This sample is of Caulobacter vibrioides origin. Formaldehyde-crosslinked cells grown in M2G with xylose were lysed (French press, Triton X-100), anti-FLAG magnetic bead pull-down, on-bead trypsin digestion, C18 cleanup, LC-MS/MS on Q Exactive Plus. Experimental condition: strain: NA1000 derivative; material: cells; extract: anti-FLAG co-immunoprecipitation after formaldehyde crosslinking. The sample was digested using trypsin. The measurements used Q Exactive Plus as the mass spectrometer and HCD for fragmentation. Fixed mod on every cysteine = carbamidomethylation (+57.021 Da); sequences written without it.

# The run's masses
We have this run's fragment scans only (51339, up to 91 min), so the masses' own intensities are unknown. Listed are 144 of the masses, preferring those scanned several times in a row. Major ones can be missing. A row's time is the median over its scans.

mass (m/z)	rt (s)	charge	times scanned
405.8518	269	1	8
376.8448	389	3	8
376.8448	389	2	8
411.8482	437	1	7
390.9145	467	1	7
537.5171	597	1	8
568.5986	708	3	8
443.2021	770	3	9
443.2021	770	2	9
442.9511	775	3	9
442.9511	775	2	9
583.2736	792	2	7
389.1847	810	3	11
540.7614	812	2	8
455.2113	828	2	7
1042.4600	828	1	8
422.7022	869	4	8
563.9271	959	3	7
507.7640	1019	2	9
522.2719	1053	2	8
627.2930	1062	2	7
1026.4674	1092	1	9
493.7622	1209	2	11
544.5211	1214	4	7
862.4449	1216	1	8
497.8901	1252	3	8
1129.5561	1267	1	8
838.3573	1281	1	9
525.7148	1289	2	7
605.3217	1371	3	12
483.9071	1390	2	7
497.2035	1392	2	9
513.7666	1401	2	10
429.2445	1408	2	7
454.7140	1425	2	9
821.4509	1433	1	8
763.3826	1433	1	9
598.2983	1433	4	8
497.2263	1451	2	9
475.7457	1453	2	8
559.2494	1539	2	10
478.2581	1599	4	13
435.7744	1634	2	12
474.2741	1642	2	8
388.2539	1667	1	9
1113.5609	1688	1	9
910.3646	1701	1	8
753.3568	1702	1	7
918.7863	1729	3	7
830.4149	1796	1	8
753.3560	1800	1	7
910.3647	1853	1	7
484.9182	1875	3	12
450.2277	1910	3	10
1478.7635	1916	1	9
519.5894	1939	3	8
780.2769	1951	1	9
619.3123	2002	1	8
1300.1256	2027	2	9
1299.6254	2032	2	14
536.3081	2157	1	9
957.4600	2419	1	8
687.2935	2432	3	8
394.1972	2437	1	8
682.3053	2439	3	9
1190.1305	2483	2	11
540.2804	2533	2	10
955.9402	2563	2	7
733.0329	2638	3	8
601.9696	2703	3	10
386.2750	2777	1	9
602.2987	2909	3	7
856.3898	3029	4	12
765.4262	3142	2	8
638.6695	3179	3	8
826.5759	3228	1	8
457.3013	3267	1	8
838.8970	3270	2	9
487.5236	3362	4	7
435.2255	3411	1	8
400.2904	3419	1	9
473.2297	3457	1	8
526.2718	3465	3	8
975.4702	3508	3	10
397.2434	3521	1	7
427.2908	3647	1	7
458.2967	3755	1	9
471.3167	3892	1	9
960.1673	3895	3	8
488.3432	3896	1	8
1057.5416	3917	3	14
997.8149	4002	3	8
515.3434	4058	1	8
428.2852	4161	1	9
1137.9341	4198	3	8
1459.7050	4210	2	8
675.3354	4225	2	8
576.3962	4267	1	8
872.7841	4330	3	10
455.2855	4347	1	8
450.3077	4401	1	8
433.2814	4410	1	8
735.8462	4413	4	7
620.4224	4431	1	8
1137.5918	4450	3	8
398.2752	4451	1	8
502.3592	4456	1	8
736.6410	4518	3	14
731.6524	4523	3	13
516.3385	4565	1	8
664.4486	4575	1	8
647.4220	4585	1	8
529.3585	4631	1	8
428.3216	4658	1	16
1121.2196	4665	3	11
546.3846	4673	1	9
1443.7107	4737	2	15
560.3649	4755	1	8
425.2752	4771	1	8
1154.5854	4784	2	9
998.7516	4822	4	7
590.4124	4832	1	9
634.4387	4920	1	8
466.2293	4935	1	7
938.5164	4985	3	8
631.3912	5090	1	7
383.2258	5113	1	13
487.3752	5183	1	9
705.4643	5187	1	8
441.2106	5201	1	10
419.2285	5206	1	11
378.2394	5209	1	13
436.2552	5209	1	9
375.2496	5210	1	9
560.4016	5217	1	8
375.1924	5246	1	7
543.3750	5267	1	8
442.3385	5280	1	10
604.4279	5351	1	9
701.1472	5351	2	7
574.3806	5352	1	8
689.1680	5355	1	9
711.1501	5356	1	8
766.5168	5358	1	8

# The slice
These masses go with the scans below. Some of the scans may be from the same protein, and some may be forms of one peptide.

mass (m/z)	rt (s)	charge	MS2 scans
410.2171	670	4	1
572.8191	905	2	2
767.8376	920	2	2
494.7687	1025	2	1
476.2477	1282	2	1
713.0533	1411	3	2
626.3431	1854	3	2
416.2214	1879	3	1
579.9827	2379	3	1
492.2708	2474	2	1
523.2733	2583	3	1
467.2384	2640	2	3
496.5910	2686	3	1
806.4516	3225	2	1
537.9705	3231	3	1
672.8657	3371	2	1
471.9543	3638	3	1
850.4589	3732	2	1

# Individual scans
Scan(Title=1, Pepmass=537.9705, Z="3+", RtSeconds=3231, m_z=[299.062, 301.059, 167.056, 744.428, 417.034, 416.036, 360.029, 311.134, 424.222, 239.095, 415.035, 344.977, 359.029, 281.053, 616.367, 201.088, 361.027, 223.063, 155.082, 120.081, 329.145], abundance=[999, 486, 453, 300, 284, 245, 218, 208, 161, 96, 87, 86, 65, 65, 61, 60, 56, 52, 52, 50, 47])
What each peak is: 201.09 -> b2, 311.13 -> b3-H2O, 329.15 -> b3, 424.22 -> b4-H2O, 616.37 -> y6, 744.43 -> y8
Top candidate: EAQILEALGAGPTTIK
Certainty: 0.90
Could also be: none found

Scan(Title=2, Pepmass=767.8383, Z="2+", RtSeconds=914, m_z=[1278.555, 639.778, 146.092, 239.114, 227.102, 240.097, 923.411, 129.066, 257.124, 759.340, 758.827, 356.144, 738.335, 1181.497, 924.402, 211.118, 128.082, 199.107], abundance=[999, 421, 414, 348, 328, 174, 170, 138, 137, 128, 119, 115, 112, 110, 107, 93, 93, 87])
What each peak is: nothing assigned
Top candidate: not identified

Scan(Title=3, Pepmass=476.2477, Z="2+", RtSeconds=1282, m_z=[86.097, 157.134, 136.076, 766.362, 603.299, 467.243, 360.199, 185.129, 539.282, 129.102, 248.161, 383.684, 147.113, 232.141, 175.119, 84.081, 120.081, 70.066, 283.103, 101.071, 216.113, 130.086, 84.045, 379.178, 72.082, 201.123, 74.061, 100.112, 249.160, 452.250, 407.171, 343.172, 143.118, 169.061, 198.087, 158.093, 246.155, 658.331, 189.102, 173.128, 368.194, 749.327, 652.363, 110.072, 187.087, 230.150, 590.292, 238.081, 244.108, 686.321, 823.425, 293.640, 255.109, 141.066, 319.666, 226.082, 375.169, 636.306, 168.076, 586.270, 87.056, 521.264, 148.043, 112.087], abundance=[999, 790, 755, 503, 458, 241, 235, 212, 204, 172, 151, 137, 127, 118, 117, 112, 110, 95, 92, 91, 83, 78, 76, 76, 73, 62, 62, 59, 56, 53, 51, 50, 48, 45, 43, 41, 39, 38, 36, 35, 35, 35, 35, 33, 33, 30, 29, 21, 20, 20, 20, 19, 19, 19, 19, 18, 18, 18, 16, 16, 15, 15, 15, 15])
What each peak is: 74.06 -> imm T, 84.05 -> imm Q-NH3, 84.08 -> imm K-NH3, 86.10 -> imm L/I, 101.07 -> a1, 120.08 -> imm F, 129.10 -> y1-H2O, 130.09 -> y1-NH3, 147.11 -> y1, 158.09 -> a2, 168.08 -> b2-H2O, 169.06 -> b2-NH3, 226.08 -> b3-NH3, 230.15 -> y2-H2O, 248.16 -> y2, 283.10 -> b4-NH3, 452.25 -> y4, 467.24 -> precursor-H2O^2, 539.28 -> y5, 652.36 -> y6, 686.32 -> b8-H2O, 823.43 -> y9
Top candidate: QGGGLSGFTK
Certainty: 0.99
Could also be: none found

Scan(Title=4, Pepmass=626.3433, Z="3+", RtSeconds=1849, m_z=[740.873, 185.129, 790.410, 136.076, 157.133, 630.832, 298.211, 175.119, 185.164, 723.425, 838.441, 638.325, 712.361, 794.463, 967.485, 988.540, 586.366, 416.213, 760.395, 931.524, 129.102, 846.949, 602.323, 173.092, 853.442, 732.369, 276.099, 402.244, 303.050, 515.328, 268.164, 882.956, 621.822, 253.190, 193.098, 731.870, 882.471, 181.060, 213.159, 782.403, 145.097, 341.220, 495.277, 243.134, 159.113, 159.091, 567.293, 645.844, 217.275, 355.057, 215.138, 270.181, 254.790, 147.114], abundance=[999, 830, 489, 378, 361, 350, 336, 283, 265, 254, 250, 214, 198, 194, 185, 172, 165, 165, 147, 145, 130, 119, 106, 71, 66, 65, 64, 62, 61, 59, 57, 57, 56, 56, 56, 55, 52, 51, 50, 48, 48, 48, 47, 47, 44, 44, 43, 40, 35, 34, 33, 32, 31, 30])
What each peak is: 136.08 -> imm Y, 157.13 -> a2, 175.12 -> y1, 185.13 -> b2, 185.16 -> int. IV-CO, 213.16 -> int. IV, 270.18 -> int. IVG, 298.21 -> b3, 341.22 -> int. LNL, 402.24 -> y3, 515.33 -> y4, 586.37 -> y5, 602.32 -> y11^2, 621.82 -> y12-H2O^2, 630.83 -> y12^2, 712.36 -> y13^2, 723.43 -> y6, 731.87 -> y14-H2O^2, 732.37 -> y14-NH3^2, 740.87 -> y14^2, 790.41 -> y15^2, 794.46 -> y7, 838.44 -> y16-NH3^2, 846.95 -> y16^2, 882.47 -> y17^2, 931.52 -> y8, 988.54 -> y9
Top candidate: IAIVGYGSQGHAHALNLR
Certainty: 0.99
Could also be: none found

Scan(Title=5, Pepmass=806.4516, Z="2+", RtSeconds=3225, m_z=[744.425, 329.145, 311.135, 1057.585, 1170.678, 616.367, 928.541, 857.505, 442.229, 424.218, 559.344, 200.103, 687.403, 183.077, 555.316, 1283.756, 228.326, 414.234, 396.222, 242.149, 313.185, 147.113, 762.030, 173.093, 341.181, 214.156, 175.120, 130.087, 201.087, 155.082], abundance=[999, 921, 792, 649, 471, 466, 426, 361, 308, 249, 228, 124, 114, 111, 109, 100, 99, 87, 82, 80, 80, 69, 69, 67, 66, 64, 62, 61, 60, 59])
The same neutral mass as scan 1, in a different charge state and at about the same time. Recurring here: that scan's b2, b3, y6 and y8.
What each peak is: 130.09 -> y1-NH3, 147.11 -> y1, 155.08 -> int. GP, 173.09 -> a2, 183.08 -> b2-H2O, 200.10 -> int. AQ, 201.09 -> b2, 214.16 -> int. QI-CO, 242.15 -> int. QI, 311.14 -> b3-H2O, 313.19 -> int. AQI, 329.15 -> b3, 414.23 -> a4, 424.22 -> b4-H2O, 442.23 -> b4, 555.32 -> b5, 559.34 -> y5, 616.37 -> y6, 687.40 -> y7, 744.43 -> y8, 857.51 -> y9, 928.54 -> y10, 1057.59 -> y11, 1170.68 -> y12, 1283.76 -> y13
Top candidate: EAQILEALGAGPTTIK
Certainty: 0.99
Could also be: none found

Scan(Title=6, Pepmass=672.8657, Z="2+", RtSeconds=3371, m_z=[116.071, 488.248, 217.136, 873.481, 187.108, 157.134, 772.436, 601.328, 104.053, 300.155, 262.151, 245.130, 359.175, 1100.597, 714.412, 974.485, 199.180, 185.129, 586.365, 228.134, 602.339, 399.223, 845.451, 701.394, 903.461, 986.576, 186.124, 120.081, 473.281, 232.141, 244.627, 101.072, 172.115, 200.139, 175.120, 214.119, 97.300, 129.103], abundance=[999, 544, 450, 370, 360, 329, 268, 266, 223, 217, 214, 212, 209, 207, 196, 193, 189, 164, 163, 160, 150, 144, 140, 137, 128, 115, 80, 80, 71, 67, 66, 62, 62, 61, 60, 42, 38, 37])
What each peak is: 101.07 -> imm Q, 104.05 -> imm M, 175.12 -> y1, 217.14 -> a2, 232.14 -> y2, 245.13 -> b2, 300.16 -> int. ADI, 359.18 -> b3, 473.28 -> y4, 586.37 -> y5, 701.39 -> y6, 772.44 -> y7, 873.48 -> y8, 986.58 -> y9, 1100.60 -> y10
Top candidate: MLNLTADILQGR
Certainty: 0.90
Could also be: none found

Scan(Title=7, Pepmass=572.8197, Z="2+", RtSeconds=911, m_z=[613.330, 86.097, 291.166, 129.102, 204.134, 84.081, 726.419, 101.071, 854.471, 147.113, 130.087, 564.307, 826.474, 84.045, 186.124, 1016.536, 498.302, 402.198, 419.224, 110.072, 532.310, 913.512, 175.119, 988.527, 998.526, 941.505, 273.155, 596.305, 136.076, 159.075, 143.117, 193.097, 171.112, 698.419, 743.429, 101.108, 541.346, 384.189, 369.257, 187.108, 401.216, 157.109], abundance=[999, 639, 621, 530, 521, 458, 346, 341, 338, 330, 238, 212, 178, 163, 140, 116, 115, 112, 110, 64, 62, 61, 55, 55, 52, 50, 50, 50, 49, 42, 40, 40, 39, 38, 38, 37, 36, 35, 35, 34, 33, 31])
What each peak is: 84.05 -> imm E-H2O, 84.08 -> imm K-NH3, 86.10 -> imm L/I, 101.07 -> imm Q, 101.11 -> imm K, 129.10 -> y1-H2O, 130.09 -> y1-NH3, 147.11 -> y1, 186.12 -> y2-H2O, 187.11 -> y2-NH3, 204.13 -> y2, 273.16 -> y3-H2O, 291.17 -> y3, 369.26 -> b3, 401.22 -> y4-H2O, 402.20 -> y4-NH3, 419.22 -> y4, 498.30 -> b4, 532.31 -> y5, 564.31 -> precursor-NH3^2, 596.31 -> b5-NH3, 613.33 -> b5, 698.42 -> a6, 726.42 -> b6, 826.47 -> a7, 854.47 -> b7, 913.51 -> a8, 941.51 -> b8, 988.53 -> y9, 998.53 -> b9
Top candidate: RVLEDIQSGK
Certainty: 0.99
Could also be: none found

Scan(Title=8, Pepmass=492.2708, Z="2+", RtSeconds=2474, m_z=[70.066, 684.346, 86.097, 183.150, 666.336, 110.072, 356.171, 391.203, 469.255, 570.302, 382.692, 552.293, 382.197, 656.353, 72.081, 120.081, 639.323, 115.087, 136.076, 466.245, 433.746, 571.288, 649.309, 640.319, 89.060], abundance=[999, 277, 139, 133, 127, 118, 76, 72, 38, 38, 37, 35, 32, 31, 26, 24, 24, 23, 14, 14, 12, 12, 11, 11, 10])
What each peak is: 70.07 -> imm P, 86.10 -> imm L/I, 110.07 -> imm H, 120.08 -> imm F, 356.17 -> b3, 382.20 -> b7-H2O^2, 382.69 -> b7-NH3^2, 391.20 -> b7^2, 469.26 -> b4, 552.29 -> b5-H2O, 570.30 -> b5, 656.35 -> a6, 666.34 -> b6-H2O, 684.35 -> b6
Top candidate: AFHLTNPIA
Certainty: 0.98
Could also be: none found

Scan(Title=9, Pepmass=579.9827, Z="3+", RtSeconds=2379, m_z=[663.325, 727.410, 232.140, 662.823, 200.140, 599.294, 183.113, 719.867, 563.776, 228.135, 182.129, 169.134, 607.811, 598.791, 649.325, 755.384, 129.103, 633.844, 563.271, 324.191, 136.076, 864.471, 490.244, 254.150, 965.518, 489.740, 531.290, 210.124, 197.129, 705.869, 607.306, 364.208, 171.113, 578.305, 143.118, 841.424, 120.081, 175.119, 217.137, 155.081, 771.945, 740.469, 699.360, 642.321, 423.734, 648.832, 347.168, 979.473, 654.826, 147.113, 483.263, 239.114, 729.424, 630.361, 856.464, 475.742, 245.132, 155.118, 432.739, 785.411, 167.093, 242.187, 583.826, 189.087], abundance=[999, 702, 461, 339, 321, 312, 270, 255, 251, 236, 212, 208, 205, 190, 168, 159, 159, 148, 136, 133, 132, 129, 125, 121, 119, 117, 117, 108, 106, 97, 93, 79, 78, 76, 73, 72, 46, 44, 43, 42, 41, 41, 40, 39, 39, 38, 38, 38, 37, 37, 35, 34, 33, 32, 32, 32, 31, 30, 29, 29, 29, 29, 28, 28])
What each peak is: 175.12 -> y1, 200.14 -> a2, 210.12 -> b2-H2O, 228.14 -> b2, 232.14 -> y2, 324.19 -> b3-NH3, 347.17 -> y3, 364.21 -> y7^2, 423.73 -> y8-H2O^2, 432.74 -> y8^2, 483.26 -> y9^2, 531.29 -> y5, 630.36 -> y6, 633.84 -> y12^2, 699.36 -> y13^2, 727.41 -> y7, 856.46 -> b8-H2O, 864.47 -> y8, 965.52 -> y9
Top candidate: QVLMTSITHPVIADGR
Certainty: 0.99
Could also be: none found

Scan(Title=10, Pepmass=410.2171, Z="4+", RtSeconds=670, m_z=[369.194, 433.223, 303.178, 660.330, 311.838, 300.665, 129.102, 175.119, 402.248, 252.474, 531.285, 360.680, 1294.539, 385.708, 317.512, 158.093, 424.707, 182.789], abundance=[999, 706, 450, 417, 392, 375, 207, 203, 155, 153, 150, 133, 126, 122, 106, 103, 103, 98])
What each peak is: 158.09 -> y1-NH3, 175.12 -> y1, 300.67 -> b5^2, 303.18 -> y3, 360.68 -> b6-NH3^2, 369.19 -> b6^2, 402.25 -> y4, 424.71 -> b7-NH3^2, 433.22 -> b7^2, 531.29 -> y5, 660.33 -> y6
Top candidate: RRSAEHQIEEVGAR
Certainty: 0.99
Could also be: none found

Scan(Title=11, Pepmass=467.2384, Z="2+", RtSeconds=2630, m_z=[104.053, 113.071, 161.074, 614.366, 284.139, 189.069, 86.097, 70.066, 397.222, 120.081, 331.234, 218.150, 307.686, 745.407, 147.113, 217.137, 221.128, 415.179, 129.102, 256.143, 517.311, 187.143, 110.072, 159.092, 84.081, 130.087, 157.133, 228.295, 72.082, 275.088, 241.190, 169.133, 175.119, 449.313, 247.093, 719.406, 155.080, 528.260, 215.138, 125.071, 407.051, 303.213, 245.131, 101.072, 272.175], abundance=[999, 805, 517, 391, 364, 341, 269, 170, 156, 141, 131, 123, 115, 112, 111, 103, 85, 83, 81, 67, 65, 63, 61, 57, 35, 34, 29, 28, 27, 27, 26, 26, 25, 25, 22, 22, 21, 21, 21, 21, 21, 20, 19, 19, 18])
What each peak is: 70.07 -> imm P, 84.08 -> imm K-NH3, 86.10 -> imm L/I, 104.05 -> imm M, 129.10 -> y1-H2O, 130.09 -> y1-NH3, 147.11 -> y1, 159.09 -> imm W, 161.07 -> a2, 189.07 -> b2, 218.15 -> y2, 256.14 -> int. PW-CO, 284.14 -> int. PW, 307.69 -> y5^2, 331.23 -> y3, 397.22 -> int. PWI, 415.18 -> int. MPW, 517.31 -> y4, 614.37 -> y5, 745.41 -> y6
Top candidate: GMMPWIAK
Certainty: 0.99
Could also be: none found

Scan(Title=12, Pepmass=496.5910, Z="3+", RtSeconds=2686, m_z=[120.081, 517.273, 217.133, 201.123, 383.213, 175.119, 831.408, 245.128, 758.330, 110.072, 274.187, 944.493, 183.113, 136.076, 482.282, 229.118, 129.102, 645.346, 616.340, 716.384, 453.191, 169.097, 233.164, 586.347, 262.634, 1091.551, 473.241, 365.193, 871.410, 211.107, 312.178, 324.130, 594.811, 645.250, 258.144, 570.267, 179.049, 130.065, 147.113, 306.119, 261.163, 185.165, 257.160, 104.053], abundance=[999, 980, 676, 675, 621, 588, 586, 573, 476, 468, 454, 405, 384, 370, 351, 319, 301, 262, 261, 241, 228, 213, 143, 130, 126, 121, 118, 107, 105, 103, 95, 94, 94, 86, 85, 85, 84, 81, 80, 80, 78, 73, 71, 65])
What each peak is: 110.07 -> imm H, 120.08 -> imm F, 136.08 -> imm Y, 169.10 -> int. AP, 175.12 -> y1, 201.12 -> a2, 211.11 -> b2-H2O, 217.13 -> int. PF-CO, 229.12 -> b2, 245.13 -> int. PF, 312.18 -> y2, 383.21 -> y3, 473.24 -> int. PFID, 482.28 -> y4, 594.81 -> y10^2, 645.35 -> y5, 716.38 -> y6, 831.41 -> y7, 944.49 -> y8
Top candidate: EVAPFIDAYVAHR
Certainty: 0.99
Could also be: none found

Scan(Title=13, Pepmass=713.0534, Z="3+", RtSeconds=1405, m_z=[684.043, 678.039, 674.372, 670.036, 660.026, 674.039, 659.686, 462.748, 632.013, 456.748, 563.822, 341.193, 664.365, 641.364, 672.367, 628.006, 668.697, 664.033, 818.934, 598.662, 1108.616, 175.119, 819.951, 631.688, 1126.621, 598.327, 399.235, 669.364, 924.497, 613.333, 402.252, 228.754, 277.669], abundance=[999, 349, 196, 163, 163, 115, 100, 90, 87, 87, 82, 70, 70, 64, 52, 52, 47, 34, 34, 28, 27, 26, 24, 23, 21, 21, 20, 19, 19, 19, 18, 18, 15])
What each peak is: nothing assigned
Top candidate: no peptide assigned

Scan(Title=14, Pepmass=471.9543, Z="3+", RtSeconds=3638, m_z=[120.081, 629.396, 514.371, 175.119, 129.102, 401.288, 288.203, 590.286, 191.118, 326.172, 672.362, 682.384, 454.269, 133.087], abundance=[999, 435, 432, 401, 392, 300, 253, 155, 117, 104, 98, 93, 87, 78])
What each peak is: 120.08 -> imm F, 175.12 -> y1, 191.12 -> a2, 288.20 -> y2, 326.17 -> int. PLD, 401.29 -> y3, 454.27 -> int. KPLD, 514.37 -> y4, 629.40 -> y5, 672.36 -> b6
Top candidate: FAKPLDLDLLLR
Certainty: 0.99
Could also be: none found

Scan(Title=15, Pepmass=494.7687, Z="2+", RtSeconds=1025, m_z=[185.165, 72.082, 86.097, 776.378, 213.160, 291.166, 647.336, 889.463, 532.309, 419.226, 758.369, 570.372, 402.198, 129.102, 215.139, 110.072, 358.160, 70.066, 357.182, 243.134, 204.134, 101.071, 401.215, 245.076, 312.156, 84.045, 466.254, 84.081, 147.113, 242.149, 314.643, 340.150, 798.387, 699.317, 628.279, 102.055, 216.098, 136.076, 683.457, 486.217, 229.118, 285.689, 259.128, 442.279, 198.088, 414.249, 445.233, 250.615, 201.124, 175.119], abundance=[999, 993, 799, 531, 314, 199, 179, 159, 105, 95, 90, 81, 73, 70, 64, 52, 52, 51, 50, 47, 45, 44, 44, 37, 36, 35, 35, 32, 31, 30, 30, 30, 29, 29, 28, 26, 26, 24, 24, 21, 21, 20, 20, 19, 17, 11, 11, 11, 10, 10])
Against scan 7, this peptide measures about 156.10 Da lighter. Shared peaks include scan 7's y1, y2, y3, y4 and y5. Shifted by that mass: that scan's b3 to 213.16 (b2 here).
What each peak is: 72.08 -> imm V, 84.05 -> imm E-H2O, 84.08 -> imm K-NH3, 86.10 -> imm L/I, 101.07 -> imm Q, 102.06 -> imm E, 129.10 -> y1-H2O, 147.11 -> y1, 185.17 -> a2, 198.09 -> int. QS-H2O, 201.12 -> int. DI-CO, 204.13 -> y2, 213.16 -> b2, 215.14 -> int. LE-CO, 216.10 -> int. QS, 229.12 -> int. DI, 242.15 -> int. IQ, 243.13 -> int. LE, 245.08 -> int. ED, 291.17 -> y3, 340.15 -> int. LED-H2O, 358.16 -> int. LED, 401.22 -> y4-H2O, 402.20 -> y4-NH3, 419.23 -> y4, 445.23 -> y8^2, 486.22 -> int. EDIQ, 532.31 -> y5, 647.34 -> y6, 758.37 -> y7-H2O, 776.38 -> y7, 889.46 -> y8
Top candidate: VLEDIQSGK
Certainty: 0.99
Could also be: none found

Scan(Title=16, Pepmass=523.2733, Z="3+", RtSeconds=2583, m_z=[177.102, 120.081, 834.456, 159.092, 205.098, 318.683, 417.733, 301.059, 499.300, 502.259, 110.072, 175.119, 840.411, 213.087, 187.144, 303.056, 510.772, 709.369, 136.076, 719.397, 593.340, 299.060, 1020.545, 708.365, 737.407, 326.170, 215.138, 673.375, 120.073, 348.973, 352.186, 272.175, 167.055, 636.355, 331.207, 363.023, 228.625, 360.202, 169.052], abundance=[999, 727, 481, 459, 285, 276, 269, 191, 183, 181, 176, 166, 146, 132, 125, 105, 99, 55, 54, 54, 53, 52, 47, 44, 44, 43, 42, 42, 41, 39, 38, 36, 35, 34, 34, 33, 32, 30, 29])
What each peak is: 110.07 -> imm H, 120.08 -> imm F, 159.09 -> imm W, 175.12 -> y1, 177.10 -> a2, 187.14 -> int. TL-CO, 205.10 -> b2, 215.14 -> int. TL, 318.68 -> y6^2, 360.20 -> y7-H2O^2, 417.73 -> y8^2, 499.30 -> y5, 502.26 -> y9-NH3^2, 510.77 -> y9^2, 636.36 -> y6, 719.40 -> y7-H2O, 737.41 -> y7, 834.46 -> y8, 1020.55 -> y9
Top candidate: GFETLWPTHGAPVR
Certainty: 0.99
Could also be: none found

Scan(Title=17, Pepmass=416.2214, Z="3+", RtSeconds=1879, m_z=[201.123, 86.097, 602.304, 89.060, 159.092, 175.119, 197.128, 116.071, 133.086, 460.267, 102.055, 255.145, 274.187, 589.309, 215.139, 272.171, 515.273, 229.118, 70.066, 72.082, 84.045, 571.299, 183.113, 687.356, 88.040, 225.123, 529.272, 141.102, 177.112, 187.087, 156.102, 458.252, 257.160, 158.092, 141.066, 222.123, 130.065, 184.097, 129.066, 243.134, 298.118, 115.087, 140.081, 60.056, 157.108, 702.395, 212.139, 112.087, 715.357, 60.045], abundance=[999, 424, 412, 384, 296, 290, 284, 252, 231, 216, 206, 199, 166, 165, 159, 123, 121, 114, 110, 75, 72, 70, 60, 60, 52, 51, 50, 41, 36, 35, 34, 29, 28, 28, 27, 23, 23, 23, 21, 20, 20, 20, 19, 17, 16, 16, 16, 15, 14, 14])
What each peak is: nothing assigned
Top candidate: not identified

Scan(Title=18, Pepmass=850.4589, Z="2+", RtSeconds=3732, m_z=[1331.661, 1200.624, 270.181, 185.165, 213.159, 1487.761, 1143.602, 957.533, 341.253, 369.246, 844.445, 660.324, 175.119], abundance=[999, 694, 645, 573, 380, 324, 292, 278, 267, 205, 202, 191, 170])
What each peak is: 175.12 -> y1, 185.17 -> a2, 213.16 -> b2, 270.18 -> b3, 341.25 -> a4, 369.25 -> b4, 660.32 -> y6, 844.45 -> y8, 957.53 -> y9, 1143.60 -> y11, 1200.62 -> y12, 1331.66 -> y13, 1487.76 -> y15
Top candidate: VIGVMGADLALDDIAAR
Certainty: 0.99
Could also be: none found

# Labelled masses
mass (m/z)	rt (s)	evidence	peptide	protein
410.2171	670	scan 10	RRSAEHQIEEVGAR	ilvC
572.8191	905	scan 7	RVLEDIQSGK	ilvC
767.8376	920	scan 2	unknown	-
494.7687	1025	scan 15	VLEDIQSGK	ilvC
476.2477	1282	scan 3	QGGGLSGFTK	dxs
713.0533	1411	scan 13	unknown	-
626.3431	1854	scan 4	IAIVGYGSQGHAHALNLR	ilvC
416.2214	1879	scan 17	unknown	-
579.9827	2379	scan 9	QVLMTSITHPVIADGR	Methyl-accepting chemotaxis protein (A0A0H3CDH1)
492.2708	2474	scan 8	AFHLTNPIA	nuoG
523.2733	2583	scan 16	GFETLWPTHGAPVR	Hydroxyacylglutathione hydrolase (A0A0H3C530)
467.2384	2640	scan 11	GMMPWIAK	ilvC
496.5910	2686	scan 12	EVAPFIDAYVAHR	Hydroxyacylglutathione hydrolase (A0A0H3C530)
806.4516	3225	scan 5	EAQILEALGAGPTTIK	Hydroxyacylglutathione hydrolase (A0A0H3C530)
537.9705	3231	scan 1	EAQILEALGAGPTTIK	Hydroxyacylglutathione hydrolase (A0A0H3C530)
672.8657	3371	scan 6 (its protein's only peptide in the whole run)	MLNLTADILQGR	Ribosomal-protein-alanine acetyltransferase (A0A0H3C652) (rests on one peptide)
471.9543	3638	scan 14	FAKPLDLDLLLR	dxs
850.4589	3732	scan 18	VIGVMGADLALDDIAAR	Methyl-accepting chemotaxis protein (A0A0H3CDH1)

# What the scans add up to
- Scans 1, 5, 12 and 16: 3 peptides of Hydroxyacylglutathione hydrolase (CCNA_00971, A0A0H3C530). These scans cover residues 202-228 and 232-247 of its 297 residues.
- Scans 3 and 14: 2 peptides of 1-deoxy-D-xylulose-5-phosphate synthase (dxs, B8GXC4). These scans cover residues 97-106 and 539-550 of its 640 residues.
- Scans 4, 7, 10, 11 and 15: 5 peptides of Ketol-acid reductoisomerase (NADP(+)) (ilvC, B8GXW2). These scans cover residues 19-36, 277-286, 307-320 and 323-330 of its 339 residues.
- Scans 9 and 18: 2 peptides of Methyl-accepting chemotaxis protein (CCNA_02935, A0A0H3CDH1). These scans cover residues 193-225 of its 737 residues.